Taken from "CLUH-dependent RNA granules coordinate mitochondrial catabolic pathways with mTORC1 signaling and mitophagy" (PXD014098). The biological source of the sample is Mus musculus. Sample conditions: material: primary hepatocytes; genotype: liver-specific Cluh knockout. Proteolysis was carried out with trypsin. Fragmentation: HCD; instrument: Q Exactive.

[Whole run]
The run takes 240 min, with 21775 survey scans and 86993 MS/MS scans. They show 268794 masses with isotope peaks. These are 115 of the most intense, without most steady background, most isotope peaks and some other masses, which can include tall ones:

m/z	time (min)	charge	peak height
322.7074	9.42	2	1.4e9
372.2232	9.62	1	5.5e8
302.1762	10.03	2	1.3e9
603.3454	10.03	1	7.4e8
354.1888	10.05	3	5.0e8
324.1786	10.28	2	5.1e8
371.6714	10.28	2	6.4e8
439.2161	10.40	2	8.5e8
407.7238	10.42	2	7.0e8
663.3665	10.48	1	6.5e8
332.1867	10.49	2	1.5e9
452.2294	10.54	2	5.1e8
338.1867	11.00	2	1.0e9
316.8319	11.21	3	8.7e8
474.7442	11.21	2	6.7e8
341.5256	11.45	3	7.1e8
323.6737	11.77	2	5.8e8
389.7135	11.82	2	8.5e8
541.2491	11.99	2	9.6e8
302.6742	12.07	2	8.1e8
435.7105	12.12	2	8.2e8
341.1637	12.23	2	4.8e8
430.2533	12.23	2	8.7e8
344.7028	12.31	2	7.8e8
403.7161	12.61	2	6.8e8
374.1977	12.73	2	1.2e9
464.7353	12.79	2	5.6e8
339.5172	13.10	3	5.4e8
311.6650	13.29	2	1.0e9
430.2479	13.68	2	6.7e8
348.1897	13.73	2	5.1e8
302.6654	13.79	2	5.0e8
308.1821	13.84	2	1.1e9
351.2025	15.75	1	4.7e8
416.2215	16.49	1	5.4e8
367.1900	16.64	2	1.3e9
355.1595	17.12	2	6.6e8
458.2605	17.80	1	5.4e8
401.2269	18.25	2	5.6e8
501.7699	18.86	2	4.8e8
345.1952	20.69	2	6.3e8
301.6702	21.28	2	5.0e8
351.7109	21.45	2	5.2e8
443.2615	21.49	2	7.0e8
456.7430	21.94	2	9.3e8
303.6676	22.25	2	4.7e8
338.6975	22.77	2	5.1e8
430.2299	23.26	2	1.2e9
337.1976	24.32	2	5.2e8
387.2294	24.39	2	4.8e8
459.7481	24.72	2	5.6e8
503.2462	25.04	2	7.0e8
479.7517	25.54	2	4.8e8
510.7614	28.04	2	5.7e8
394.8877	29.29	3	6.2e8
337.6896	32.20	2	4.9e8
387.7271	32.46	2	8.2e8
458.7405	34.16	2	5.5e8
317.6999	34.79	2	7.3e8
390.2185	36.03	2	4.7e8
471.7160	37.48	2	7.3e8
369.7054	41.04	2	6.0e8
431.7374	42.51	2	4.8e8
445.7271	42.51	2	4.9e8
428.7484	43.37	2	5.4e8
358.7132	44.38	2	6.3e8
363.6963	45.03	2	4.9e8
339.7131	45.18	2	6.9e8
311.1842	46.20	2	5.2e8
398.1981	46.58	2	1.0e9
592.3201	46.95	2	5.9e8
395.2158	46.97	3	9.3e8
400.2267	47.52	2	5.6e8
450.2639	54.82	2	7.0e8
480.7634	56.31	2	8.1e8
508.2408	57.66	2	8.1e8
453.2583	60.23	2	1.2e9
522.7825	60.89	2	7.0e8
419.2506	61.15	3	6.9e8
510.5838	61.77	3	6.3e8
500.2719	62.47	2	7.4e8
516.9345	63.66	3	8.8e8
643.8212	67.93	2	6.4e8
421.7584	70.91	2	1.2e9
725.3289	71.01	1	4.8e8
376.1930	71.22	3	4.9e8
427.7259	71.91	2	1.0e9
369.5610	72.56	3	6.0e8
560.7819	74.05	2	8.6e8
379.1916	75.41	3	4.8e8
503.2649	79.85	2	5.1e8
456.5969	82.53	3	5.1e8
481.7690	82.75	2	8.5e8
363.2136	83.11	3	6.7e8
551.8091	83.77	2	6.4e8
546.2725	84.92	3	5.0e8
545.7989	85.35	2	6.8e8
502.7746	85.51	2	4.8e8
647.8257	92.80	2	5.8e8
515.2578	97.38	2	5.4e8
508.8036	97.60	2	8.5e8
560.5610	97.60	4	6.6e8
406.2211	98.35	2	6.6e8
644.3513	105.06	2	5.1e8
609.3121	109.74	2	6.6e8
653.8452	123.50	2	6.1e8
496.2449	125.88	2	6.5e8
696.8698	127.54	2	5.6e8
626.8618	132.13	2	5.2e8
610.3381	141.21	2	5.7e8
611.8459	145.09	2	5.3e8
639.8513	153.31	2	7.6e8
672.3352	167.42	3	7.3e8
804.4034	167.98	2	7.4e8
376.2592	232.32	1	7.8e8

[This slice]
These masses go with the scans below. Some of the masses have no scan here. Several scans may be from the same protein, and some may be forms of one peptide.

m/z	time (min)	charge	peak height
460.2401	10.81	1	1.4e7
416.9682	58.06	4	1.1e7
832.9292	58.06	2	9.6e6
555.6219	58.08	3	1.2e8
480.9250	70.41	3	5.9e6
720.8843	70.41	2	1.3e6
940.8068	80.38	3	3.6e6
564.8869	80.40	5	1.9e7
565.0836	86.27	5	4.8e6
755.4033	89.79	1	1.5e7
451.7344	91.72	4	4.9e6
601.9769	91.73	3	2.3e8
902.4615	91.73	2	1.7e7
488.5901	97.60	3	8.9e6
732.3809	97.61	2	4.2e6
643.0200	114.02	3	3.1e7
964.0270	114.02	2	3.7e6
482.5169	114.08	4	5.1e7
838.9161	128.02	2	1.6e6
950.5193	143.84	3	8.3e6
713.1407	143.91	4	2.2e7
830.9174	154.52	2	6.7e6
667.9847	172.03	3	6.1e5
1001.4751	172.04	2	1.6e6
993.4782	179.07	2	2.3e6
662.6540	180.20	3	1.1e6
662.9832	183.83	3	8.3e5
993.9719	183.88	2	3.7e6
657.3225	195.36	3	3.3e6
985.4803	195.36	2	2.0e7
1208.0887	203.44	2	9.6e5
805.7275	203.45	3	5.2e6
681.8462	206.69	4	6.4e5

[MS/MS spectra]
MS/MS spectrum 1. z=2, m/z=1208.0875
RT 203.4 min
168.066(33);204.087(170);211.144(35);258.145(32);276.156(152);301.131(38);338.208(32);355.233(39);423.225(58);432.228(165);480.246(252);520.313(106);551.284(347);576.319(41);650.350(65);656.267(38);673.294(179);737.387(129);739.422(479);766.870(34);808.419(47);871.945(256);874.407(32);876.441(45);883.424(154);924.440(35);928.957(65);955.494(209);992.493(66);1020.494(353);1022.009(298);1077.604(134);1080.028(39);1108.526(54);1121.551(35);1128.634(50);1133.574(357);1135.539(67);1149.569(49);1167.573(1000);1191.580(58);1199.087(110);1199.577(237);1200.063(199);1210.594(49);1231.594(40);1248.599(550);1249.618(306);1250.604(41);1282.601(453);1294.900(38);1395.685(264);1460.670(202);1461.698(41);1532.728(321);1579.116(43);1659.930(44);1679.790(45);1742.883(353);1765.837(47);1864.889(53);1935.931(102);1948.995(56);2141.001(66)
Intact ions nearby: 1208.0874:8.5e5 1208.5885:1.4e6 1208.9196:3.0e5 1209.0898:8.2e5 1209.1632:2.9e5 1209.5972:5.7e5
Peptide candidates:
- LSGDWNPLHIDPDFASVAGFEK | very strong
Protein: Peroxisomal multifunctional enzyme type 2 (Hsd17b4, P51660)
Fragment matches:
| m/z | ion |
|---|---|
| 211.144 | int. PL |
| 258.145 | b3 |
| 276.156 | y2 |
| 301.131 | int. WN |
| 423.225 | y3 |
| 480.246 | y4 |
| 551.284 | y5 |
| 650.350 | y6 |
| 656.267 | b6-NH3 |
| 673.294 | b6 |
| 737.387 | y7 |
| 766.870 | y14 2+ |
| 808.419 | y8 |
| 871.945 | y16 2+ |
| 874.407 | b16-H2O 2+ |
| 883.424 | b8 |
| 924.440 | b17-NH3 2+ |
| 928.957 | y17 2+ |
| 955.494 | y9 |
| 992.493 | a9 |
| 1020.494 | b9 |
| 1022.009 | y18 2+ |
| 1133.574 | b10 |
| 1149.569 | y11-H2O |
| 1167.573 | y11 |
| 1199.087 | prec-H2O 2+ |
| 1199.577 | prec-NH3 2+ |
| 1231.594 | b11-NH3 |
| 1248.599 | b11 |
| 1282.601 | y12 |
| 1395.685 | y13 |
| 1460.670 | b13 |
| 1532.728 | y14 |
| 1742.883 | y16 |
| 1765.837 | b16 |
| 1864.889 | b17 |
| 1935.931 | b18 |
| 2141.001 | y19-NH3 |

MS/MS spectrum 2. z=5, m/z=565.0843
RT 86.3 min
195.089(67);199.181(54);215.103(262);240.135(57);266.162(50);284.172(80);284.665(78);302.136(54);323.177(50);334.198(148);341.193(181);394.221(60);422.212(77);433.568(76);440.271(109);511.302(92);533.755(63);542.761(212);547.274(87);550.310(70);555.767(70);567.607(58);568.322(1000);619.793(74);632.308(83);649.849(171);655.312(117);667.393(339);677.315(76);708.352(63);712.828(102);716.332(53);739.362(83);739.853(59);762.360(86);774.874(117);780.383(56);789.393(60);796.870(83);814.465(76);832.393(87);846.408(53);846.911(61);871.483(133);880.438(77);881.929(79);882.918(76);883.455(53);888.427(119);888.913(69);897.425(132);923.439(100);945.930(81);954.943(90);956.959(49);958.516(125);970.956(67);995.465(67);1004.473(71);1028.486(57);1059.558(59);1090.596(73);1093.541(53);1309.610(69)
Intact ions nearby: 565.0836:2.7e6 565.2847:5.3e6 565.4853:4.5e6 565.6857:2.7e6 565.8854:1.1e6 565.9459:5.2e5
Peptide candidates:
- VDSEGISPN[+0.9840]RTSHAAPAATSGFVGAVGHK | moderate
- VDSEGISPNR[+0.9840]TSHAAPAATSGFVGAVGHK | very weak
Same sequence; the site is what is uncertain.
Protein: Peroxisomal multifunctional enzyme type 2 (Hsd17b4, P51660)
Fragment matches for the first candidate:
| m/z | ion |
|---|---|
| 195.089 | int. GH |
| 215.103 | b2 |
| 240.135 | int. AAP |
| 266.162 | y2-H2O |
| 284.172 | y2 |
| 284.665 | y6 2+ |
| 302.136 | b3 |
| 334.198 | y7 2+ |
| 341.193 | y3 |
| 433.568 | y14 3+ |
| 511.302 | y5 |
| 568.322 | y6 |
| 649.849 | y14 2+ |
| 667.393 | y7 |
| 762.360 | b15 2+ |
| 814.465 | y8 |
| 846.408 | b17 2+ |
| 846.911 | b17 2+ 13C |
| 871.483 | y9 |
| 881.929 | b18 2+ |
| 883.455 | y19 2+ |
| 923.439 | b19-H2O 2+ |
| 958.516 | y10 |
| 995.465 | b21-H2O 2+ |
| 1004.473 | b21 2+ |
| 1059.558 | y11 |

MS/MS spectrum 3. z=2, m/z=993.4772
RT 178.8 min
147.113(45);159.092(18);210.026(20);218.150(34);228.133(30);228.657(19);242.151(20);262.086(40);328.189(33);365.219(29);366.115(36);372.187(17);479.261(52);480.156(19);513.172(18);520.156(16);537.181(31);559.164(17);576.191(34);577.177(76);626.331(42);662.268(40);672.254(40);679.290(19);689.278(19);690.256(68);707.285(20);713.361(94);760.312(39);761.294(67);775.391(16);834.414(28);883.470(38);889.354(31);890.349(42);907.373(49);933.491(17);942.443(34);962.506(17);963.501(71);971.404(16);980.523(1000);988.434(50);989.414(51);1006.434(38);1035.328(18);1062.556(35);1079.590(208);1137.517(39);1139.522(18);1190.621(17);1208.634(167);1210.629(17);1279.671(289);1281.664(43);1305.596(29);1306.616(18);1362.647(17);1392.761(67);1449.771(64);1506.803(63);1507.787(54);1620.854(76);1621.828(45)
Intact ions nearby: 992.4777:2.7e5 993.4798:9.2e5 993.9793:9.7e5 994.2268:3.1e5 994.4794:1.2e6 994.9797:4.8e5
Peptide candidates:
- SMM[+15.9949]NGGLAEVPGLSFNFAK | moderate
- SM[+15.9949]MNGGLAEVPGLSFNFAK | very weak
Same sequence; the site is what is uncertain.
Protein: Peroxisomal multifunctional enzyme type 2 (Hsd17b4, P51660)
Fragment matches for the first candidate:
| m/z | ion |
|---|---|
| 147.113 | y1 |
| 218.150 | y2 |
| 228.133 | int. GGL |
| 242.151 | int. GLA |
| 262.086 | int. M[+15.9949]N |
| 365.219 | y3 |
| 366.115 | b3 |
| 479.261 | y4 |
| 480.156 | b4 |
| 520.156 | b5-NH3 |
| 537.181 | b5 |
| 576.191 | b6-H2O |
| 577.177 | b6-NH3 |
| 626.331 | y5 |
| 679.290 | a7 |
| 689.278 | b7-H2O |
| 690.256 | b7-NH3 |
| 707.285 | b7 |
| 713.361 | y6 |
| 760.312 | b8-H2O |
| 761.294 | b8-NH3 |
| 883.470 | y8 |
| 889.354 | b9-H2O |
| 907.373 | b9 |
| 962.506 | y9-H2O |
| 963.501 | y9-NH3 |
| 980.523 | y9 |
| 989.414 | b10-NH3 |
| 1006.434 | b10 |
| 1062.556 | y10-NH3 |
| 1079.590 | y10 |
| 1190.621 | y11-H2O |
| 1208.634 | y11 |
| 1279.671 | y12 |
| 1392.761 | y13 |
| 1449.771 | y14 |
| 1506.803 | y15 |
| 1620.854 | y16 |

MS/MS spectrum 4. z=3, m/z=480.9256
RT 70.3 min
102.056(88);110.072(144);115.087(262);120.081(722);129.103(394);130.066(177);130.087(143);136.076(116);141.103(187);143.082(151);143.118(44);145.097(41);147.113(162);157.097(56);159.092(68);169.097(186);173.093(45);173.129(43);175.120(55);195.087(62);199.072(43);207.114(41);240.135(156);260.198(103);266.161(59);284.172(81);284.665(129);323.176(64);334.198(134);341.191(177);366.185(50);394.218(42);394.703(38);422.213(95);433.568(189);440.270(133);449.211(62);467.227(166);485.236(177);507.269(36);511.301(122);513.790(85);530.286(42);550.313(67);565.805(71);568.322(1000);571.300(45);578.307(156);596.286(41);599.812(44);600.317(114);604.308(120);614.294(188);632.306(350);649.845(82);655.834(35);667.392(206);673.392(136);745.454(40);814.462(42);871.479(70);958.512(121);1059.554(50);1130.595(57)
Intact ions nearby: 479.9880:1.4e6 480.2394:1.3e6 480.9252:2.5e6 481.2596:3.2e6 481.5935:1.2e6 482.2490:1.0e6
Peptide candidates:
- AAPAATSGFVGAVGHK | very strong
Protein: Peroxisomal multifunctional enzyme type 2 (Hsd17b4, P51660)
Fragment matches:
| m/z | ion |
|---|---|
| 110.072 | imm H |
| 115.087 | a2 |
| 120.081 | imm F |
| 129.103 | y1-H2O |
| 130.087 | y1-NH3 |
| 141.103 | int. AP-CO |
| 143.082 | b2 |
| 145.097 | int. AT-CO |
| 147.113 | y1 |
| 157.097 | int. VG |
| 169.097 | int. AP |
| 173.093 | int. AT |
| 195.087 | int. GH |
| 240.135 | b3 |
| 266.161 | y2-H2O |
| 284.172 | y2 |
| 284.665 | y6 2+ |
| 334.198 | y7 2+ |
| 341.191 | y3 |
| 433.568 | y14 3+ |
| 485.236 | int. PAATSG |
| 511.301 | y5 |
| 530.286 | y11 2+ |
| 565.805 | y12 2+ |
| 568.322 | y6 |
| 649.845 | y14 2+ |
| 667.392 | y7 |
| 814.462 | y8 |
| 871.479 | y9 |
| 958.512 | y10 |
| 1059.554 | y11 |
| 1130.595 | y12 |

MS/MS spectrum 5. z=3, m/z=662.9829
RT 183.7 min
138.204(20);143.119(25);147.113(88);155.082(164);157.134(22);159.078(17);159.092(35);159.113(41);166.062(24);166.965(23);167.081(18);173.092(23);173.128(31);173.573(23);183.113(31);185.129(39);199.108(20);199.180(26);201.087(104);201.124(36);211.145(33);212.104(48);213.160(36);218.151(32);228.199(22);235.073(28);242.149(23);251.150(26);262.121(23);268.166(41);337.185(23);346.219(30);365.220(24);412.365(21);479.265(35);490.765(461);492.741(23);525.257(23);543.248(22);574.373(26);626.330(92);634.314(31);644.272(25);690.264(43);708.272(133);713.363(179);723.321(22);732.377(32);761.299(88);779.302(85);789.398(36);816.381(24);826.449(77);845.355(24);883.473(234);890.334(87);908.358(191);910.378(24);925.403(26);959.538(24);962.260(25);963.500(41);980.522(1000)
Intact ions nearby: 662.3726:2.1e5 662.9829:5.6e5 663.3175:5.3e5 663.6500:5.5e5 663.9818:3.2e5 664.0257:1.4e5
Peptide candidates:
- SM[+15.9949]MN[+0.9840]GGLAEVPGLSFNFAK | moderate
- SMM[+15.9949]N[+0.9840]GGLAEVPGLSFNFAK | very weak
Same sequence; the site is what is uncertain.
Protein: Peroxisomal multifunctional enzyme type 2 (Hsd17b4, P51660)
Fragment matches for the first candidate:
| m/z | ion |
|---|---|
| 147.113 | y1 |
| 155.082 | int. PG |
| 157.134 | int. LA-CO |
| 173.092 | int. AE-CO |
| 183.113 | y3 2+ |
| 185.129 | int. LA |
| 201.087 | int. AE |
| 201.124 | y2-NH3 |
| 218.151 | y2 |
| 235.073 | b2 |
| 242.149 | int. GLA |
| 262.121 | int. FN |
| 268.166 | int. PGL |
| 365.220 | y3 |
| 479.265 | y4 |
| 490.765 | y9 2+ |
| 626.330 | y5 |
| 644.272 | b7-CH4SO |
| 690.264 | b7-H2O |
| 708.272 | b7 |
| 713.363 | y6 |
| 761.299 | b8-H2O |
| 779.302 | b8 |
| 826.449 | y7 |
| 883.473 | y8 |
| 890.334 | b9-H2O |
| 908.358 | b9 |
| 963.500 | y9-NH3 |
| 980.522 | y9 |

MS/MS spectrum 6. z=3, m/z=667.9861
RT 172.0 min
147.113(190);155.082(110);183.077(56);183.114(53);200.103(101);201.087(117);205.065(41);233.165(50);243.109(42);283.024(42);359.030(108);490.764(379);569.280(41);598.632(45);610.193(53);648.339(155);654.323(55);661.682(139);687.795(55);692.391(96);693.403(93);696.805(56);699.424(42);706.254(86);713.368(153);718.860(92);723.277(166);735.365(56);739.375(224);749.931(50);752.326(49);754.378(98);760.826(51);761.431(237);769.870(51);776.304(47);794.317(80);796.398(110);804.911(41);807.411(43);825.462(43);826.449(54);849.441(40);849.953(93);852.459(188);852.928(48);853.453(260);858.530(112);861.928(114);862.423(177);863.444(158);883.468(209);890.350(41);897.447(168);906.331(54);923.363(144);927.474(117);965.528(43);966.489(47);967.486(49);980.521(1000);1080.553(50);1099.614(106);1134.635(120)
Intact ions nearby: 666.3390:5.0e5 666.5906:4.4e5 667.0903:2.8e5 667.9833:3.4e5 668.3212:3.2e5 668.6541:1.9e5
Peptide candidates:
- SM[+15.9949]M[+15.9949]NGGLAEVPGLSFNFAK | very strong
Protein: Peroxisomal multifunctional enzyme type 2 (Hsd17b4, P51660)
Fragment matches:
| m/z | ion |
|---|---|
| 147.113 | y1 |
| 183.114 | y3 2+ |
| 490.764 | y9 2+ |
| 610.193 | b6 |
| 706.254 | b7-NH3 |
| 713.368 | y6 |
| 723.277 | b7 |
| 776.304 | b8-H2O |
| 794.317 | b8 |
| 826.449 | y7 |
| 883.468 | y8 |
| 906.331 | b9-NH3 |
| 923.363 | b9 |
| 980.521 | y9 |

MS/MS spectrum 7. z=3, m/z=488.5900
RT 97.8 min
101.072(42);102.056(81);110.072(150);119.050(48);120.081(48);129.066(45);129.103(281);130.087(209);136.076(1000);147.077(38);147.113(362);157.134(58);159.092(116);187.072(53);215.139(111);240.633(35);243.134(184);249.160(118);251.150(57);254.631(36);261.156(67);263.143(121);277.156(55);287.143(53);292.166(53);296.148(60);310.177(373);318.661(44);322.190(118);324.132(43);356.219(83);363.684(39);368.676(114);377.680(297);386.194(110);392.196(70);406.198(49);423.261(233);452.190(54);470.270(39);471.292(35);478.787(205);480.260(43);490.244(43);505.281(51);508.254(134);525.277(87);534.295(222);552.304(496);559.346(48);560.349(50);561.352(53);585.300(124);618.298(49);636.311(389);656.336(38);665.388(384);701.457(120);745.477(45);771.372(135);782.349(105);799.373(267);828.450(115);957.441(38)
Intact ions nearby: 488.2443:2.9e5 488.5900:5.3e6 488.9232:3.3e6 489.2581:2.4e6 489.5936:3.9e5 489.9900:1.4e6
Peptide candidates:
- ALHGEQYLELYK | very strong
Protein: Peroxisomal multifunctional enzyme type 2 (Hsd17b4, P51660)
Fragment matches:
| m/z | ion |
|---|---|
| 101.072 | imm Q |
| 102.056 | imm E |
| 110.072 | imm H |
| 129.103 | y1-H2O |
| 130.087 | y1-NH3 |
| 136.076 | imm Y |
| 147.077 | y2-NH3 2+ |
| 147.113 | y1 |
| 157.134 | a2 |
| 187.072 | int. GE |
| 215.139 | int. LE-CO |
| 243.134 | int. LE |
| 249.160 | int. YL-CO |
| 251.150 | int. LH |
| 254.631 | b5 2+ |
| 277.156 | int. YL |
| 292.166 | y2-H2O |
| 310.177 | y2 |
| 318.661 | b6 2+ |
| 322.190 | b3 |
| 324.132 | int. HGE |
| 356.219 | int. LEL |
| 406.198 | int. YLE |
| 423.261 | y3 |
| 452.190 | int. HGEQ |
| 480.260 | a5 |
| 490.244 | b5-H2O |
| 508.254 | b5 |
| 534.295 | y4-H2O |
| 552.304 | y4 |
| 618.298 | b6-H2O |
| 636.311 | b6 |
| 665.388 | y5 |
| 782.349 | b7-NH3 |
| 799.373 | b7 |
| 828.450 | y6 |

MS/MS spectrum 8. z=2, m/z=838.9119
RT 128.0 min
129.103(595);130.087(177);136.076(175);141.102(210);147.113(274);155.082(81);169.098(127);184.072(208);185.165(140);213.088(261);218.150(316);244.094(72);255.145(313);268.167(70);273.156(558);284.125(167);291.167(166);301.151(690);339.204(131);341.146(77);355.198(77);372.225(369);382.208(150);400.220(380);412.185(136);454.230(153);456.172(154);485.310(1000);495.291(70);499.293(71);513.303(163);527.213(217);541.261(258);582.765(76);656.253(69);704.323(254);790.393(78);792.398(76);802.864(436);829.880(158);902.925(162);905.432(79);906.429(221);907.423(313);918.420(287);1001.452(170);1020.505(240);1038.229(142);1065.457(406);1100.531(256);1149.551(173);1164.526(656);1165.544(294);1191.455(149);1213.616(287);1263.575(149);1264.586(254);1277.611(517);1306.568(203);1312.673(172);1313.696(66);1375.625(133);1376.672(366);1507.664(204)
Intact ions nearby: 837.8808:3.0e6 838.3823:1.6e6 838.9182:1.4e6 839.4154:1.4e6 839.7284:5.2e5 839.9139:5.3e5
Peptide candidates:
- GSGVVIVM[+15.9949]DVYSYSGK | very strong
Protein: Peroxisomal multifunctional enzyme type 2 (Hsd17b4, P51660)
Fragment matches:
| m/z | ion |
|---|---|
| 129.103 | y1-H2O |
| 130.087 | y1-NH3 |
| 136.076 | imm Y |
| 147.113 | y1 |
| 184.072 | b3-H2O |
| 273.156 | y3-H2O |
| 291.167 | y3 |
| 301.151 | b4 |
| 372.225 | a5 |
| 382.208 | b5-H2O |
| 400.220 | b5 |
| 454.230 | y4 |
| 485.310 | a6 |
| 495.291 | b6-H2O |
| 513.303 | b6 |
| 541.261 | y5 |
| 582.765 | y10 2+ |
| 704.323 | y6 |
| 918.420 | y8 |
| 1001.452 | y9-CH4SO |
| 1065.457 | y9 |
| 1100.531 | y10-CH4SO |
| 1164.526 | y10 |
| 1213.616 | y11-CH4SO |
| 1277.611 | y11 |
| 1312.673 | y12-CH4SO |
| 1376.672 | y12 |

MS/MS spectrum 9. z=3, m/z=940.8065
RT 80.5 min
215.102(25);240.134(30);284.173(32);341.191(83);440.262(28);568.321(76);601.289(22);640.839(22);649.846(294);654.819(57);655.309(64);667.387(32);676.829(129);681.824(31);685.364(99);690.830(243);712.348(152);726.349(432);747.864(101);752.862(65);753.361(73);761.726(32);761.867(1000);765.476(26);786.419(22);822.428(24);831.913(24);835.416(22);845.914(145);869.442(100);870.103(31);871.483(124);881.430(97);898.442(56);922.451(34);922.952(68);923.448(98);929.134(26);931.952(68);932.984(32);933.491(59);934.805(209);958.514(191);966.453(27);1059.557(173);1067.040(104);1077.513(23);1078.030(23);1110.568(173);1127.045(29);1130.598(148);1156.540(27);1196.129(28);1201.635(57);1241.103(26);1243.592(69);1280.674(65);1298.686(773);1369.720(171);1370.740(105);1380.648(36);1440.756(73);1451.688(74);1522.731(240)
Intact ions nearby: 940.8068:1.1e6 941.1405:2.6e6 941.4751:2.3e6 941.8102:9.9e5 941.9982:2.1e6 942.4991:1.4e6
Relative to scan 4, the neutral mass is about 1379.64 Da heavier. Recurring here: that scan's y3, y6, y7, y9, y10, y11, y12 and y14 2+. Moved by the same mass: scan 4's b2 to 1522.731 (b15 here).
Peptide candidates:
- VDSEGISPNRTSHAAPAATSGFVGAVGHK | very strong
Protein: Peroxisomal multifunctional enzyme type 2 (Hsd17b4, P51660)
Fragment matches:
| m/z | ion |
|---|---|
| 215.102 | b2 |
| 240.134 | int. AAP |
| 284.173 | y2 |
| 341.191 | y3 |
| 440.262 | y4 |
| 568.321 | y6 |
| 601.289 | b6 |
| 640.839 | y14-H2O 2+ |
| 649.846 | y14 2+ |
| 667.387 | y7 |
| 681.824 | b13-H2O 2+ |
| 685.364 | y15 2+ |
| 690.830 | b13 2+ |
| 726.349 | b14 2+ |
| 752.862 | b15-H2O 2+ |
| 753.361 | b15-NH3 2+ |
| 761.867 | b15 2+ |
| 845.914 | b17 2+ |
| 869.442 | y27 3+ |
| 871.483 | y9 |
| 881.430 | b18 2+ |
| 922.952 | b19-H2O 2+ |
| 923.448 | b19-NH3 2+ |
| 931.952 | b19 2+ |
| 934.805 | prec-H2O 3+ |
| 958.514 | y10 |
| 966.453 | b20-H2O 2+ |
| 1059.557 | y11 |
| 1067.040 | y22 2+ |
| 1077.513 | b22 2+ |
| 1110.568 | y23 2+ |
| 1127.045 | b23 2+ |
| 1130.598 | y12 |
| 1201.635 | y13 |
| 1243.592 | b12 |
| 1280.674 | y14-H2O |
| 1298.686 | y14 |
| 1369.720 | y15 |
| 1380.648 | b13 |
| 1440.756 | y16 |
| 1451.688 | b14 |
| 1522.731 | b15 |

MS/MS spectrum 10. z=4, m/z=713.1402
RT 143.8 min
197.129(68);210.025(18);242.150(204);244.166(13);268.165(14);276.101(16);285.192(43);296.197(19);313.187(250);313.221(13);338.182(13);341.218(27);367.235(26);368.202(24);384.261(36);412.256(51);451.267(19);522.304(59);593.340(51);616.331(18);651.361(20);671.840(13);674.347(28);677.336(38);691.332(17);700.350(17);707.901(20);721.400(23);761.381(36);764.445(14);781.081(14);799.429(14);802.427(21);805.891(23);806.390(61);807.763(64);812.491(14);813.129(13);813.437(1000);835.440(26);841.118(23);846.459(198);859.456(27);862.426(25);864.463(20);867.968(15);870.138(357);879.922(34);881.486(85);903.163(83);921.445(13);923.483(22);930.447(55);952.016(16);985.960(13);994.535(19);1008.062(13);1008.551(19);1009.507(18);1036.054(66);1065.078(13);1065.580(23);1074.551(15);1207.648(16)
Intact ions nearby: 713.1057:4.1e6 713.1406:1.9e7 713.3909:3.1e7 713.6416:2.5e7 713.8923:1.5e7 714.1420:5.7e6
Peptide candidates:
- AAVAVPNRPPDAVLRDATSLNQAALYR | very strong
Protein: Peroxisomal multifunctional enzyme type 2 (Hsd17b4, P51660)
Fragment matches:
| m/z | ion |
|---|---|
| 197.129 | int. VP |
| 242.150 | b3 |
| 268.165 | int. AVP |
| 285.192 | a4 |
| 313.187 | b4 |
| 338.182 | y2 |
| 341.218 | int. AVAV |
| 367.235 | int. VAVP |
| 368.202 | int. PNR |
| 384.261 | a5 |
| 412.256 | b5 |
| 451.267 | y3 |
| 522.304 | y4 |
| 593.340 | y5 |
| 677.336 | int. PNRPPD |
| 721.400 | y6 |
| 764.445 | b15 2+ |
| 781.081 | y21 3+ |
| 813.437 | y22 3+ |
| 835.440 | y7 |
| 846.459 | y23 3+ |
| 870.138 | y24 3+ |
| 881.486 | y16 2+ |
| 903.163 | y25 3+ |
| 1008.062 | b20 2+ |
| 1036.054 | y19 2+ |
| 1065.078 | b21 2+ |
| 1065.580 | b21 2+ 13C |
| 1207.648 | y11 |

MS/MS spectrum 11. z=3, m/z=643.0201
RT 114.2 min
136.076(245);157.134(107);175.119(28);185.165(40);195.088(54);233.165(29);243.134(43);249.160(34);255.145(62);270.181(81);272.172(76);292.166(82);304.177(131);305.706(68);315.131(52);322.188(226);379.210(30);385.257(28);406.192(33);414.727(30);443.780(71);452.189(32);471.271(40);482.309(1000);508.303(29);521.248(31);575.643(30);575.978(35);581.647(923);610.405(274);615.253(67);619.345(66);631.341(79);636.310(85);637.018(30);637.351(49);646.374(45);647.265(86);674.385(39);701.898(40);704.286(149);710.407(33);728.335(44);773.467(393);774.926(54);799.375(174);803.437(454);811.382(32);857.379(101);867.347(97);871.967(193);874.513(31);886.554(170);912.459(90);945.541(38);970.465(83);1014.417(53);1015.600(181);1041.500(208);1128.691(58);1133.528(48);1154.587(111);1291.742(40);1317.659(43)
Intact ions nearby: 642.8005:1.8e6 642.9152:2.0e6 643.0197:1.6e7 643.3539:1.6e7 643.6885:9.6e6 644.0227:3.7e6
Against scan 7, the neutral mass is about 463.29 Da heavier. Shared peaks include that scan's b3, b6 and b7. Moved by the same mass: that scan's y1 to 610.405 (y5 here), y2 to 773.467 (y6 here), y3 to 886.554 (y7 here), y4 to 1015.600 (y8 here), y6 to 1291.742 (y10 here).
Peptide candidates:
- ALHGEQYLELYKPLPR | very strong
Protein: Peroxisomal multifunctional enzyme type 2 (Hsd17b4, P51660)
Fragment matches:
| m/z | ion |
|---|---|
| 136.076 | imm Y |
| 157.134 | a2 |
| 175.119 | y1 |
| 195.088 | int. HG |
| 243.134 | int. LE |
| 255.145 | y2-NH3 |
| 272.172 | y2 |
| 292.166 | int. YK |
| 304.177 | b3-H2O |
| 305.706 | y5 2+ |
| 315.131 | int. GEQ |
| 322.188 | b3 |
| 379.210 | b4 |
| 385.257 | y3 |
| 443.780 | y7 2+ |
| 452.189 | int. HGEQ |
| 482.309 | y4 |
| 508.303 | y8 2+ |
| 581.647 | y14 3+ |
| 610.405 | y5 |
| 619.345 | y15 3+ |
| 636.310 | b6 |
| 637.018 | prec-H2O 3+ |
| 637.351 | prec-NH3 3+ |
| 646.374 | y10 2+ |
| 701.898 | y11-NH3 2+ |
| 710.407 | y11 2+ |
| 773.467 | y6 |
| 774.926 | y12 2+ |
| 799.375 | b7 |
| 803.437 | y13 2+ |
| 871.967 | y14 2+ |
| 886.554 | y7 |
| 912.459 | b8 |
| 1015.600 | y8 |
| 1041.500 | b9 |
| 1154.587 | b10 |
| 1291.742 | y10 |
| 1317.659 | b11 |

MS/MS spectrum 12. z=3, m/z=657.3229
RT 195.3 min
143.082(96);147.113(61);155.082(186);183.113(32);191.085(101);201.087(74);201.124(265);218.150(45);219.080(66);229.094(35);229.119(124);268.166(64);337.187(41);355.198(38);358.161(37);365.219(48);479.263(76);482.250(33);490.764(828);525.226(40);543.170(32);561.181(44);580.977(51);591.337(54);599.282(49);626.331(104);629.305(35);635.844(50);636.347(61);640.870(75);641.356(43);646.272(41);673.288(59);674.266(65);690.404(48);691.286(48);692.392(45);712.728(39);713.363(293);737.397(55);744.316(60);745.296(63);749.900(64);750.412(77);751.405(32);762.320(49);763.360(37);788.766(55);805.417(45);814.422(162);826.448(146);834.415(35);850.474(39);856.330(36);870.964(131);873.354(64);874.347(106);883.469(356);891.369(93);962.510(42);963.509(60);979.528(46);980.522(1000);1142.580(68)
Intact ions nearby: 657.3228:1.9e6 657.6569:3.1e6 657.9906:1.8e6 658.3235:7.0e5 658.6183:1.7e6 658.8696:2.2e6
Relative to scan 6, this peptide measures about 31.99 Da lighter. Shared peaks include scan 6's y1, y3 2+, y6, y7, y8, y9 and y9 2+. Shifted by that mass: scan 6's b7 to 691.286, b9 to 891.369.
Peptide candidates:
- SMMNGGLAEVPGLSFNFAK | very strong
Protein: Peroxisomal multifunctional enzyme type 2 (Hsd17b4, P51660)
Fragment matches:
| m/z | ion |
|---|---|
| 147.113 | y1 |
| 155.082 | int. PG |
| 183.113 | y3 2+ |
| 191.085 | a2 |
| 201.087 | int. AE |
| 201.124 | y2-NH3 |
| 218.150 | y2 |
| 219.080 | b2 |
| 229.094 | int. NGG |
| 229.119 | int. EV |
| 268.166 | int. PGL |
| 355.198 | int. PGLS |
| 365.219 | y3 |
| 479.263 | y4 |
| 482.250 | y9-NH3 2+ |
| 490.764 | y9 2+ |
| 561.181 | b6-NH3 |
| 626.331 | y5 |
| 674.266 | b7-NH3 |
| 691.286 | b7 |
| 713.363 | y6 |
| 744.316 | b8-H2O |
| 745.296 | b8-NH3 |
| 826.448 | y7 |
| 873.354 | b9-H2O |
| 874.347 | b9-NH3 |
| 883.469 | y8 |
| 891.369 | b9 |
| 962.510 | y9-H2O |
| 980.522 | y9 |

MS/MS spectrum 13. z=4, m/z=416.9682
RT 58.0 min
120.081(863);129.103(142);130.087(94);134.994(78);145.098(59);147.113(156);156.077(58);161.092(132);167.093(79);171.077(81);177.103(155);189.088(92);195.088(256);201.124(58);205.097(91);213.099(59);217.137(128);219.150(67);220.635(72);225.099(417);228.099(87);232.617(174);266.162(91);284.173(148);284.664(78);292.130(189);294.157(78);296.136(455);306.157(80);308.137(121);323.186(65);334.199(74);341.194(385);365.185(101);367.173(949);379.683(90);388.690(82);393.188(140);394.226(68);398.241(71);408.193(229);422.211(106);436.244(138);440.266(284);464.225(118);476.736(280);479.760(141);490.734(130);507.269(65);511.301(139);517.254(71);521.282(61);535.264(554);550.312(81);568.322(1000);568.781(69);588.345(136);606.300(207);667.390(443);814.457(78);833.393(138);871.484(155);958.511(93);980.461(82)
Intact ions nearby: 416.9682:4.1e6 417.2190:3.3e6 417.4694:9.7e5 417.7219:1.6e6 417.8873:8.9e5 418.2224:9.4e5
Compared with scan 4, the neutral mass is about 224.09 Da heavier. Shared peaks include scan 4's y5, y6, y6 2+, y7, y7 2+, y8, y9 and y10. Shifted by that mass: that scan's b2 to 367.173 (b4 here), b3 to 464.225 (b5 here).
Peptide candidates:
- SHAAPAATSGFVGAVGHK | very strong
Protein: Peroxisomal multifunctional enzyme type 2 (Hsd17b4, P51660)
Fragment matches:
| m/z | ion |
|---|---|
| 120.081 | imm F |
| 129.103 | y1-H2O |
| 130.087 | y1-NH3 |
| 147.113 | y1 |
| 161.092 | int. TS-CO |
| 167.093 | int. GH-CO |
| 171.077 | int. TS-H2O |
| 177.103 | int. GF-CO |
| 189.088 | int. TS |
| 195.088 | int. GH |
| 205.097 | int. GF |
| 220.635 | y4 2+ |
| 225.099 | b2 |
| 232.617 | b5 2+ |
| 266.162 | y2-H2O |
| 284.173 | y2 |
| 284.664 | y6 2+ |
| 292.130 | int. SGF |
| 294.157 | int. VGH |
| 296.136 | b3 |
| 334.199 | y7 2+ |
| 341.194 | y3 |
| 367.173 | b4 |
| 388.690 | b9-H2O 2+ |
| 436.244 | y9 2+ |
| 440.266 | y4 |
| 464.225 | b5 |
| 479.760 | y10 2+ |
| 490.734 | b11-H2O 2+ |
| 507.269 | a6 |
| 511.301 | y5 |
| 517.254 | b6-H2O |
| 521.282 | y11-H2O 2+ |
| 535.264 | b6 |
| 568.322 | y6 |
| 568.781 | b13-H2O 2+ |
| 606.300 | b7 |
| 667.390 | y7 |
| 814.457 | y8 |
| 833.393 | b10-H2O |
| 871.484 | y9 |
| 958.511 | y10 |
| 980.461 | b11-H2O |

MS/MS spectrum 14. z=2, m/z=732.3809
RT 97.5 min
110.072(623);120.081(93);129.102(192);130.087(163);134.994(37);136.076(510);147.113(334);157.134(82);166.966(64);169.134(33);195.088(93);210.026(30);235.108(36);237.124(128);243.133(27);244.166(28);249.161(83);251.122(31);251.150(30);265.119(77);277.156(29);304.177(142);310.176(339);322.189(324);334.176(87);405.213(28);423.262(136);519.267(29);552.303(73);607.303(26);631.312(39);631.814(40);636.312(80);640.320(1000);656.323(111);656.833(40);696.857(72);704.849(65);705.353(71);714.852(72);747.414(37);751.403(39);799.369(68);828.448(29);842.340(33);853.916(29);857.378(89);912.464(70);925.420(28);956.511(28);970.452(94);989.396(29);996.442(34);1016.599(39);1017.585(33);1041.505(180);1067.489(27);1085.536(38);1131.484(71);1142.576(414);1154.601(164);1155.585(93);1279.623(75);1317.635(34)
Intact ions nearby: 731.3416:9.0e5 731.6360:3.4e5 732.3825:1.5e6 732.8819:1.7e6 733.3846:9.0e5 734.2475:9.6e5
The same neutral mass as scan 7, at another charge and at about the same time. Recurring here: that scan's b3, b6, b7, y1, y2, y3, y4 and y6.
Peptide candidates:
- ALHGEQYLELYK | very strong
Protein: Peroxisomal multifunctional enzyme type 2 (Hsd17b4, P51660)
Fragment matches:
| m/z | ion |
|---|---|
| 110.072 | imm H |
| 129.102 | y1-H2O |
| 130.087 | y1-NH3 |
| 136.076 | imm Y |
| 147.113 | y1 |
| 157.134 | a2 |
| 195.088 | int. HG |
| 243.133 | int. LE |
| 249.161 | int. YL-CO |
| 251.150 | int. LH |
| 277.156 | int. YL |
| 304.177 | b3-H2O |
| 310.176 | y2 |
| 322.189 | b3 |
| 405.213 | int. QYL |
| 423.262 | y3 |
| 552.303 | y4 |
| 631.312 | y10-H2O 2+ |
| 631.814 | y10-NH3 2+ |
| 636.312 | b6 |
| 640.320 | y10 2+ |
| 696.857 | y11 2+ |
| 799.369 | b7 |
| 828.448 | y6 |
| 912.464 | b8 |
| 956.511 | y7 |
| 1041.505 | b9 |
| 1085.536 | y8 |
| 1142.576 | y9 |
| 1154.601 | b10 |
| 1279.623 | y10 |
| 1317.635 | b11 |

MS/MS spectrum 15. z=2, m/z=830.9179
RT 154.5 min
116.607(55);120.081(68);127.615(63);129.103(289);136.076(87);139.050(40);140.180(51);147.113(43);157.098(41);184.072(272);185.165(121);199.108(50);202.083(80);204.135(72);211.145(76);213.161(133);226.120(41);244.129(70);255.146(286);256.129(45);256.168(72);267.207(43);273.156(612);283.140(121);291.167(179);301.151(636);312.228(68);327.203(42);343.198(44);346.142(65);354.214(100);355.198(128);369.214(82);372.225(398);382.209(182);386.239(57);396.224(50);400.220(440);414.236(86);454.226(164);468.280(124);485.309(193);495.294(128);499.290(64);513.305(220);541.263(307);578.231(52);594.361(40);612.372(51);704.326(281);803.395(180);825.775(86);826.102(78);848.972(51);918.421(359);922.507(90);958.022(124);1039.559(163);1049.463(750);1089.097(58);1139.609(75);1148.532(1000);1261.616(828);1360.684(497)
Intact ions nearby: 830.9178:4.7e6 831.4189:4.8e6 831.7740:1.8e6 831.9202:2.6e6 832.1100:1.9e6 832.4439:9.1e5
Against scan 8, the neutral mass is about 15.99 Da lighter. Shared peaks include scan 8's b5, b6, y1, y3, y4, y5, y6 and y8. Shifted by that mass: scan 8's y9 to 1049.463, y10 to 1148.532, y11 to 1261.616, y12 to 1360.684.
Peptide candidates:
- GSGVVIVMDVYSYSGK | very strong
Protein: Peroxisomal multifunctional enzyme type 2 (Hsd17b4, P51660)
Fragment matches:
| m/z | ion |
|---|---|
| 129.103 | y1-H2O |
| 136.076 | imm Y |
| 147.113 | y1 |
| 157.098 | int. GV |
| 184.072 | b3-H2O |
| 185.165 | int. VI-CO |
| 202.083 | b3 |
| 204.135 | y2 |
| 213.161 | int. VI |
| 226.120 | int. SGV-H2O |
| 244.129 | int. SGV |
| 273.156 | y3-H2O |
| 283.140 | b4-H2O |
| 291.167 | y3 |
| 301.151 | b4 |
| 312.228 | int. VVI |
| 343.198 | int. SGVV |
| 346.142 | int. VMD |
| 372.225 | a5 |
| 382.209 | b5-H2O |
| 400.220 | b5 |
| 454.226 | y4 |
| 485.309 | a6 |
| 495.294 | b6-H2O |
| 513.305 | b6 |
| 541.263 | y5 |
| 594.361 | b7-H2O |
| 612.372 | b7 |
| 704.326 | y6 |
| 803.395 | y7 |
| 918.421 | y8 |
| 1049.463 | y9 |
| 1148.532 | y10 |
| 1261.616 | y11 |
| 1360.684 | y12 |

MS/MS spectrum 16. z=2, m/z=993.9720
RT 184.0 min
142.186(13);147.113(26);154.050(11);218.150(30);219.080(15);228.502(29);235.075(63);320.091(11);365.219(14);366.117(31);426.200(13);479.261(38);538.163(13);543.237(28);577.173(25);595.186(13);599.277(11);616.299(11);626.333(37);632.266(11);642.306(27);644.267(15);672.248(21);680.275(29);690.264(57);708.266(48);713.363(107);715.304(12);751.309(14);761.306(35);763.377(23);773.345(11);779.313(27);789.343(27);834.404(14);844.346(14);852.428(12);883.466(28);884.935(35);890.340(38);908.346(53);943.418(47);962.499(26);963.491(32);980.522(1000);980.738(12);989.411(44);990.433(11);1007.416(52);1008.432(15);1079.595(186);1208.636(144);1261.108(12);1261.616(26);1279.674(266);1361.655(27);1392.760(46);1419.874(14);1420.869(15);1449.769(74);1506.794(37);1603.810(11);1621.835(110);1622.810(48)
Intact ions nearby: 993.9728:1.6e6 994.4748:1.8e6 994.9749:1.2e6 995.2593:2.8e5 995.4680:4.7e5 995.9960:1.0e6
Compared with scan 6, this peptide measures about 15.01 Da lighter. Shared peaks include that scan's y1, y6, y8 and y9. Shifted by that mass: that scan's b6 to 595.186, b7 to 708.266, b8 to 779.313, b9 to 908.346.
Peptide candidates:
- SMM[+15.9949]N[+0.9840]GGLAEVPGLSFNFAK | strong
- SM[+15.9949]MN[+0.9840]GGLAEVPGLSFNFAK | very weak
Same sequence; the site is what is uncertain.
Protein: Peroxisomal multifunctional enzyme type 2 (Hsd17b4, P51660)
Fragment matches for the first candidate:
| m/z | ion |
|---|---|
| 147.113 | y1 |
| 218.150 | y2 |
| 219.080 | b2 |
| 320.091 | int. M[+15.9949]N[+0.9840]G |
| 365.219 | y3 |
| 366.117 | b3 |
| 479.261 | y4 |
| 538.163 | b5 |
| 577.173 | b6-H2O |
| 595.186 | b6 |
| 626.333 | y5 |
| 680.275 | a7 |
| 690.264 | b7-H2O |
| 708.266 | b7 |
| 713.363 | y6 |
| 715.304 | b8-CH4SO |
| 751.309 | a8 |
| 761.306 | b8-H2O |
| 779.313 | b8 |
| 883.466 | y8 |
| 884.935 | y17 2+ |
| 890.340 | b9-H2O |
| 908.346 | b9 |
| 943.418 | b10-CH4SO |
| 962.499 | y9-H2O |
| 963.491 | y9-NH3 |
| 980.522 | y9 |
| 989.411 | b10-H2O |
| 1007.416 | b10 |
| 1079.595 | y10 |
| 1208.636 | y11 |
| 1279.674 | y12 |
| 1392.760 | y13 |
| 1449.769 | y14 |
| 1506.794 | y15 |
| 1603.810 | y16-H2O |
| 1621.835 | y16 |

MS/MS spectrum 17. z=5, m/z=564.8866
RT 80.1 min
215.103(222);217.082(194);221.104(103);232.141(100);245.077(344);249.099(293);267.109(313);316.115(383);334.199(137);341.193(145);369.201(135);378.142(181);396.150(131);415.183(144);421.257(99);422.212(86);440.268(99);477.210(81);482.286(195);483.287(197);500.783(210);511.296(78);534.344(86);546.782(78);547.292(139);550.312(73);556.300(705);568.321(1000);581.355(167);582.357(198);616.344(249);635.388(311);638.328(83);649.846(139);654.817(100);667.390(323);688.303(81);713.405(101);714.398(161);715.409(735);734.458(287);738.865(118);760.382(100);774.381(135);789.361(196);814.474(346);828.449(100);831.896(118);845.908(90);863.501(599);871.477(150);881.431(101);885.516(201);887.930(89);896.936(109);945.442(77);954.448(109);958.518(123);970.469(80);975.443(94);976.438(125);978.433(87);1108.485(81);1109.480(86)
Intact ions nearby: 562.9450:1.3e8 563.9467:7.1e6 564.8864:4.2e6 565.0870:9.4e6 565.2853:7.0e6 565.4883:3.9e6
The same neutral mass as scan 9, at another charge and at about the same time. The peaks in common include that scan's b17 2+, b18 2+, y3, y6, y7, y9, y10 and y14 2+.
Peptide candidates:
- VDSEGISPNRTSHAAPAATSGFVGAVGHK | strong
Protein: Peroxisomal multifunctional enzyme type 2 (Hsd17b4, P51660)
Fragment matches:
| m/z | ion |
|---|---|
| 215.103 | b2 |
| 334.199 | y7 2+ |
| 341.193 | y3 |
| 511.296 | y5 |
| 568.321 | y6 |
| 649.846 | y14 2+ |
| 667.390 | y7 |
| 845.908 | b17 2+ |
| 871.477 | y9 |
| 881.431 | b18 2+ |
| 958.518 | y10 |

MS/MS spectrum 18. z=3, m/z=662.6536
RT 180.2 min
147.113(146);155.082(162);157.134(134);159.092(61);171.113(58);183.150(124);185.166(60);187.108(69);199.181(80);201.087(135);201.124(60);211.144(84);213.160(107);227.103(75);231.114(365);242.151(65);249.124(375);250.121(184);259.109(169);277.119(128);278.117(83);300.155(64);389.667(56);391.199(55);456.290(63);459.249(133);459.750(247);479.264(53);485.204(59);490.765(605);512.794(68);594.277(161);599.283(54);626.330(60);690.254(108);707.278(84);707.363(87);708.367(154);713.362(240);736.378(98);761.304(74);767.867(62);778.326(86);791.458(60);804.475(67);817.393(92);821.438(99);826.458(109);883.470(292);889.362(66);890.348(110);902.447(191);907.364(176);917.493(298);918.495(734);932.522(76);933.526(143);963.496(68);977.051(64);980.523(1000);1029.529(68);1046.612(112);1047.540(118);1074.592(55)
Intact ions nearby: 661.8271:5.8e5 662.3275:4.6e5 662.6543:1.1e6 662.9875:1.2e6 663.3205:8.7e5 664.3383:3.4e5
Compared with scan 6, this peptide measures about 16.00 Da lighter. The peaks in common include scan 6's y1, y6, y7, y8, y9 and y9 2+. Moved by the same mass: that scan's b7 to 707.278, b8 to 778.326, b9 to 907.364.
Peptide candidates:
- SMM[+15.9949]NGGLAEVPGLSFNFAK | weak
- SM[+15.9949]MNGGLAEVPGLSFNFAK | very weak
Same sequence; the site is what is uncertain.
Protein: Peroxisomal multifunctional enzyme type 2 (Hsd17b4, P51660)
Fragment matches for the first candidate:
| m/z | ion |
|---|---|
| 147.113 | y1 |
| 201.124 | y2-NH3 |
| 242.151 | int. GLA |
| 300.155 | int. AEV |
| 479.264 | y4 |
| 490.765 | y9 2+ |
| 626.330 | y5 |
| 690.254 | b7-NH3 |
| 707.278 | b7 |
| 713.362 | y6 |
| 761.304 | b8-NH3 |
| 778.326 | b8 |
| 826.458 | y7 |
| 883.470 | y8 |
| 889.362 | b9-H2O |
| 890.348 | b9-NH3 |
| 907.364 | b9 |
| 963.496 | y9-NH3 |
| 980.523 | y9 |

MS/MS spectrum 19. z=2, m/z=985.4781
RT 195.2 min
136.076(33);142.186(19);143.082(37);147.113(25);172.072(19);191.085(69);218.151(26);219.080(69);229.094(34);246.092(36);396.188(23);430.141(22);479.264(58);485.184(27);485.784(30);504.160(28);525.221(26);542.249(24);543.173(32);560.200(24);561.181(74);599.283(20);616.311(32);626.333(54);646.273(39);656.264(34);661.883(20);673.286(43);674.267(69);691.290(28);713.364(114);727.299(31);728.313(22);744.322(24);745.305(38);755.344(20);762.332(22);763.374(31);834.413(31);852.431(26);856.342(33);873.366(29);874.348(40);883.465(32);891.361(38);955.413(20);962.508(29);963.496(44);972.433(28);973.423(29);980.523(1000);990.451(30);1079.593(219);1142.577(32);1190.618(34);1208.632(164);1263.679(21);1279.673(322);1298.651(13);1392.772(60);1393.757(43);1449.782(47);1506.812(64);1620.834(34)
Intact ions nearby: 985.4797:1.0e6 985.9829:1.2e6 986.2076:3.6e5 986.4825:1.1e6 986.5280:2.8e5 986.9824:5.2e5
Same neutral mass as scan 12, at another charge and at about the same time. Recurring here: scan 12's b9, y1, y2, y4, y5, y6, y8 and y9.
Peptide candidates:
- SMMNGGLAEVPGLSFNFAK | very strong
Protein: Peroxisomal multifunctional enzyme type 2 (Hsd17b4, P51660)
Fragment matches:
| m/z | ion |
|---|---|
| 147.113 | y1 |
| 172.072 | int. NG |
| 191.085 | a2 |
| 218.151 | y2 |
| 219.080 | b2 |
| 229.094 | int. NGG |
| 246.092 | int. MN |
| 479.264 | y4 |
| 504.160 | b5-NH3 |
| 560.200 | b6-H2O |
| 561.181 | b6-NH3 |
| 616.311 | int. PGLSFN |
| 626.333 | y5 |
| 673.286 | b7-H2O |
| 674.267 | b7-NH3 |
| 691.290 | b7 |
| 713.364 | y6 |
| 744.322 | b8-H2O |
| 745.305 | b8-NH3 |
| 762.332 | b8 |
| 873.366 | b9-H2O |
| 874.348 | b9-NH3 |
| 883.465 | y8 |
| 891.361 | b9 |
| 962.508 | y9-H2O |
| 963.496 | y9-NH3 |
| 972.433 | b10-H2O |
| 973.423 | b10-NH3 |
| 980.523 | y9 |
| 990.451 | b10 |
| 1079.593 | y10 |
| 1190.618 | y11-H2O |
| 1208.632 | y11 |
| 1279.673 | y12 |
| 1392.772 | y13 |
| 1449.782 | y14 |
| 1506.812 | y15 |
| 1620.834 | y16 |

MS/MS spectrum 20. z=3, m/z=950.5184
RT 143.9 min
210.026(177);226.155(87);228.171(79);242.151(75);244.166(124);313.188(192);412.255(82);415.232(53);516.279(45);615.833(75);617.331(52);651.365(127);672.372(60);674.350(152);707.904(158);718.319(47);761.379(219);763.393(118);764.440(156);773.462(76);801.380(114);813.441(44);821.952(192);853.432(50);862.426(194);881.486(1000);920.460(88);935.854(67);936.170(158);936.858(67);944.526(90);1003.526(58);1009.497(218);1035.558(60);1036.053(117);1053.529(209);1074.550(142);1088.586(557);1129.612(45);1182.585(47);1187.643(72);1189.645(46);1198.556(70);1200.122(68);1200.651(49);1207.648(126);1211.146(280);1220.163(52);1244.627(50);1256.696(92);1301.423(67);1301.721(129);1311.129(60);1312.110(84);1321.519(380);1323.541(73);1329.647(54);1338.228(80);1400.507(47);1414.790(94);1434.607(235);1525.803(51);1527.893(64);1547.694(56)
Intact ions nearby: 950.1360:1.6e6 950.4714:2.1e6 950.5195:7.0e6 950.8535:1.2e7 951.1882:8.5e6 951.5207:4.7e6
Same neutral mass as scan 10, in a different charge state and at about the same time. The peaks in common include that scan's b3, b4, b5, b15 2+, y11, y16 2+ and y19 2+.
Peptide candidates:
- AAVAVPNRPPDAVLRDATSLNQAALYR | strong
Protein: Peroxisomal multifunctional enzyme type 2 (Hsd17b4, P51660)
Fragment matches:
| m/z | ion |
|---|---|
| 242.151 | b3 |
| 313.188 | b4 |
| 412.255 | b5 |
| 764.440 | b15 2+ |
| 813.441 | b16-NH3 2+ |
| 821.952 | b16 2+ |
| 881.486 | y16 2+ |
| 944.526 | prec-H2O 3+ |
| 1035.558 | y9 |
| 1036.053 | y19 2+ |
| 1088.586 | b11 |
| 1189.645 | y11-H2O |
| 1207.648 | y11 |
| 1211.146 | y22-NH3 2+ |
| 1256.696 | b25 2+ |
| 1338.228 | b26 2+ |
| 1527.893 | b15 |

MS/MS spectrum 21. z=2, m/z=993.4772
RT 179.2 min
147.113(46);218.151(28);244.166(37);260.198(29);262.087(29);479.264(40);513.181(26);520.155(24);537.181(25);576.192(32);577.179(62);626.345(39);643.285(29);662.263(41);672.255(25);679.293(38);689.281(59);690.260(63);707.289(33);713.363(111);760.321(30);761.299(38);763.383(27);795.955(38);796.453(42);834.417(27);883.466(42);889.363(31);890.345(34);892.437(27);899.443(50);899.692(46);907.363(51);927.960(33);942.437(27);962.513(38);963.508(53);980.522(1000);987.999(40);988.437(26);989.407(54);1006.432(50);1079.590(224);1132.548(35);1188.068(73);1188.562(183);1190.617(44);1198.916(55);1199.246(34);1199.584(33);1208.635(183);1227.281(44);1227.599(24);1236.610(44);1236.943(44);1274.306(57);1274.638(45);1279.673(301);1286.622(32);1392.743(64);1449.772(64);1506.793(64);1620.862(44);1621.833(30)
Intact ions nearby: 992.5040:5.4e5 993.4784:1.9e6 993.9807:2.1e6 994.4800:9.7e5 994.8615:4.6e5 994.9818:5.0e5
Compared with scan 6, the neutral mass is about 16.00 Da lighter. Recurring here: scan 6's y1, y6, y8 and y9. Shifted by that mass: that scan's b7 to 707.289, b9 to 907.363.
Peptide candidates:
- SMM[+15.9949]NGGLAEVPGLSFNFAK | moderate
- SM[+15.9949]MNGGLAEVPGLSFNFAK | very weak
Same sequence; the site is what is uncertain.
Protein: Peroxisomal multifunctional enzyme type 2 (Hsd17b4, P51660)
Fragment matches for the first candidate:
| m/z | ion |
|---|---|
| 147.113 | y1 |
| 218.151 | y2 |
| 262.087 | int. M[+15.9949]N |
| 479.264 | y4 |
| 520.155 | b5-NH3 |
| 537.181 | b5 |
| 576.192 | b6-H2O |
| 577.179 | b6-NH3 |
| 643.285 | b7-CH4SO |
| 679.293 | a7 |
| 689.281 | b7-H2O |
| 690.260 | b7-NH3 |
| 707.289 | b7 |
| 713.363 | y6 |
| 760.321 | b8-H2O |
| 761.299 | b8-NH3 |
| 883.466 | y8 |
| 889.363 | b9-H2O |
| 890.345 | b9-NH3 |
| 907.363 | b9 |
| 942.437 | b10-CH4SO |
| 962.513 | y9-H2O |
| 963.508 | y9-NH3 |
| 980.522 | y9 |
| 988.437 | b10-H2O |
| 989.407 | b10-NH3 |
| 1006.432 | b10 |
| 1079.590 | y10 |
| 1190.617 | y11-H2O |
| 1208.635 | y11 |
| 1279.673 | y12 |
| 1392.743 | y13 |
| 1449.772 | y14 |
| 1506.793 | y15 |
| 1620.862 | y16 |

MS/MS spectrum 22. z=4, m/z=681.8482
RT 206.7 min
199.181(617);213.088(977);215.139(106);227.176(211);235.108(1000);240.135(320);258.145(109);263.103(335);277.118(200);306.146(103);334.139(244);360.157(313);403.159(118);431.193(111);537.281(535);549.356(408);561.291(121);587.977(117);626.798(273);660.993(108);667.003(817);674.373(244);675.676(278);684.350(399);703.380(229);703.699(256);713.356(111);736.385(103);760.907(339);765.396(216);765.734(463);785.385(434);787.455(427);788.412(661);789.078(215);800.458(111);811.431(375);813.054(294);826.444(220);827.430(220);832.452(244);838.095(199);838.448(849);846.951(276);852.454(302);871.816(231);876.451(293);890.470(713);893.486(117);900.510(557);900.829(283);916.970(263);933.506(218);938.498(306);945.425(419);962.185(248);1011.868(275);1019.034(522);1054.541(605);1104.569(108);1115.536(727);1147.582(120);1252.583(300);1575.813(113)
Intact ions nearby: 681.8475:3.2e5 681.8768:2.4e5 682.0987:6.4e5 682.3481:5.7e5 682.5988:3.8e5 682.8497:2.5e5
Peptide candidates:
- PDFASVAGFEKPILHGLC[+57.0215]TFGFSAR | very strong
Protein: Peroxisomal multifunctional enzyme type 2 (Hsd17b4, P51660)
Fragment matches:
| m/z | ion |
|---|---|
| 199.181 | int. IL-CO |
| 213.088 | b2 |
| 227.176 | int. IL |
| 235.108 | int. FS |
| 240.135 | int. EK-H2O |
| 258.145 | int. EK |
| 263.103 | int. DF |
| 277.118 | int. FE |
| 306.146 | int. FAS |
| 334.139 | int. DFA |
| 360.157 | b3 |
| 431.193 | b4 |
| 537.281 | y5 |
| 626.798 | y11 2+ |
| 684.350 | y6 |
| 736.385 | y20 3+ |
| 765.396 | y21 3+ |
| 765.734 | y21 3+ 13C |
| 785.385 | y7 |
| 788.412 | y14 2+ |
| 789.078 | y22 3+ |
| 838.095 | y23 3+ |
| 852.454 | y15 2+ |
| 876.451 | y24 3+ |
| 890.470 | b17 2+ |
| 916.970 | y16 2+ |
| 945.425 | y8 |
| 1019.034 | y18 2+ |
| 1054.541 | y19 2+ |
| 1115.536 | y10 |
| 1147.582 | y21 2+ |
| 1252.583 | y11 |
| 1575.813 | y14 |

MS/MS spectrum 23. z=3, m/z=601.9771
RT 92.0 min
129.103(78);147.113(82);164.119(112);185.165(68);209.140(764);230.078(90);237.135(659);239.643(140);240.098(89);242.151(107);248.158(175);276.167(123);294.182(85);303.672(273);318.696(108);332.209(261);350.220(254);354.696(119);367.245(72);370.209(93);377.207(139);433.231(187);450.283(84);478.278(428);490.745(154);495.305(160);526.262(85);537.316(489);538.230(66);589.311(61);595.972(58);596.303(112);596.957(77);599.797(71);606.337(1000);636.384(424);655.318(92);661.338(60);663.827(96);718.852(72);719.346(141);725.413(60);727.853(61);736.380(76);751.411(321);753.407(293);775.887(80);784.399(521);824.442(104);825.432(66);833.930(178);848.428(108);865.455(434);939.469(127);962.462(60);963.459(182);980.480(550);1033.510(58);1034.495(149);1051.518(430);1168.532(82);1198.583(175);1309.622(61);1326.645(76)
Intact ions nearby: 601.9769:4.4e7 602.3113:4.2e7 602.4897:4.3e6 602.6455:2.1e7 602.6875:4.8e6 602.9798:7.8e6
Peptide candidates:
- HVLQQFADNDVSRFK | very strong
Protein: Peroxisomal multifunctional enzyme type 2 (Hsd17b4, P51660)
Fragment matches:
| m/z | ion |
|---|---|
| 129.103 | y1-H2O |
| 147.113 | y1 |
| 209.140 | a2 |
| 230.078 | int. DN |
| 237.135 | b2 |
| 239.643 | b4 2+ |
| 242.151 | int. LQ |
| 294.182 | y2 |
| 303.672 | b5 2+ |
| 318.696 | y5 2+ |
| 332.209 | b3-H2O |
| 350.220 | b3 |
| 370.209 | int. LQQ |
| 377.207 | b6 2+ |
| 433.231 | y7 2+ |
| 450.283 | y3 |
| 478.278 | b4 |
| 490.745 | y8 2+ |
| 526.262 | y9 2+ |
| 537.316 | y4 |
| 589.311 | b5-NH3 |
| 595.972 | prec-H2O 3+ |
| 596.303 | prec-NH3 3+ |
| 599.797 | y10 2+ |
| 606.337 | b5 |
| 636.384 | y5 |
| 655.318 | y11-NH3 2+ |
| 663.827 | y11 2+ |
| 718.852 | y12-H2O 2+ |
| 719.346 | y12-NH3 2+ |
| 725.413 | a6 |
| 727.853 | y12 2+ |
| 736.380 | b6-NH3 |
| 751.411 | y6 |
| 753.407 | b6 |
| 775.887 | y13-NH3 2+ |
| 784.399 | y13 2+ |
| 824.442 | b7 |
| 833.930 | y14 2+ |
| 848.428 | y7-NH3 |
| 865.455 | y7 |
| 939.469 | b8 |
| 962.462 | y8-H2O |
| 963.459 | y8-NH3 |
| 980.480 | y8 |
| 1033.510 | y9-H2O |
| 1034.495 | y9-NH3 |
| 1051.518 | y9 |
| 1168.532 | b10 |
| 1198.583 | y10 |
| 1309.622 | y11-NH3 |
| 1326.645 | y11 |

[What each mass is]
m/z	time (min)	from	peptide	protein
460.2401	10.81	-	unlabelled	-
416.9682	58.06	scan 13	SHAAPAATSGFVGAVGHK	Hsd17b4
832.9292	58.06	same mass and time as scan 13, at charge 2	SHAAPAATSGFVGAVGHK	Hsd17b4
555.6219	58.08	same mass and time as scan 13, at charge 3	SHAAPAATSGFVGAVGHK	Hsd17b4
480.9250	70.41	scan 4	AAPAATSGFVGAVGHK	Hsd17b4
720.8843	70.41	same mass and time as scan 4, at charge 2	AAPAATSGFVGAVGHK	Hsd17b4
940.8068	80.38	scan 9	VDSEGISPNRTSHAAPAATSGFVGAVGHK	Hsd17b4
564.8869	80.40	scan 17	VDSEGISPNRTSHAAPAATSGFVGAVGHK	Hsd17b4
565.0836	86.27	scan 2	VDSEGISPN[+0.9840]RTSHAAPAATSGFVGAVGHK (site uncertain)	Hsd17b4
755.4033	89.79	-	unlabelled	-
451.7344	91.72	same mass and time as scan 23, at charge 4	HVLQQFADNDVSRFK	Hsd17b4
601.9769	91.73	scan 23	HVLQQFADNDVSRFK	Hsd17b4
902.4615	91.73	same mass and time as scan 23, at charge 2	HVLQQFADNDVSRFK	Hsd17b4
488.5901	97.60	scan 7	ALHGEQYLELYK	Hsd17b4
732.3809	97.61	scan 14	ALHGEQYLELYK	Hsd17b4
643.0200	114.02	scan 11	ALHGEQYLELYKPLPR	Hsd17b4
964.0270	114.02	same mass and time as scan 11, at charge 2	ALHGEQYLELYKPLPR	Hsd17b4
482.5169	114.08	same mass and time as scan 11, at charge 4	ALHGEQYLELYKPLPR	Hsd17b4
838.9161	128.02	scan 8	GSGVVIVM[+15.9949]DVYSYSGK	Hsd17b4
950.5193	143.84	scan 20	AAVAVPNRPPDAVLRDATSLNQAALYR	Hsd17b4
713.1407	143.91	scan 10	AAVAVPNRPPDAVLRDATSLNQAALYR	Hsd17b4
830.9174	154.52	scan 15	GSGVVIVMDVYSYSGK	Hsd17b4
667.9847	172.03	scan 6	SM[+15.9949]M[+15.9949]NGGLAEVPGLSFNFAK	Hsd17b4
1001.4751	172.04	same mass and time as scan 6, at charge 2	SM[+15.9949]M[+15.9949]NGGLAEVPGLSFNFAK	Hsd17b4
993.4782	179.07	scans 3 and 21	SMM[+15.9949]NGGLAEVPGLSFNFAK (site uncertain)	Hsd17b4
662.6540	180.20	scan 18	SMM[+15.9949]NGGLAEVPGLSFNFAK (site uncertain)	Hsd17b4
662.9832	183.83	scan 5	SM[+15.9949]MN[+0.9840]GGLAEVPGLSFNFAK (site uncertain)	Hsd17b4
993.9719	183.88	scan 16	SMM[+15.9949]N[+0.9840]GGLAEVPGLSFNFAK (site uncertain)	Hsd17b4
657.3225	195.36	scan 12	SMMNGGLAEVPGLSFNFAK	Hsd17b4
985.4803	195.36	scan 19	SMMNGGLAEVPGLSFNFAK	Hsd17b4
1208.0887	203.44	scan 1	LSGDWNPLHIDPDFASVAGFEK	Hsd17b4
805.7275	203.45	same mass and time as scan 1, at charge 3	LSGDWNPLHIDPDFASVAGFEK	Hsd17b4
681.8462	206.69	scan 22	PDFASVAGFEKPILHGLC[+57.0215]TFGFSAR	Hsd17b4

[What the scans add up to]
- Scans 1, 2, 3, 4, 5, 6, 7, 8, 9, 10, 11, 12, 13, 14, 15, 16, 17, 18, 19, 20, 21, 22 and 23: 11 peptides of Peroxisomal multifunctional enzyme type 2 (Hsd17b4, P51660). These scans cover residues 302-330, 384-418, 435-450 and 479-556 of its 735 residues.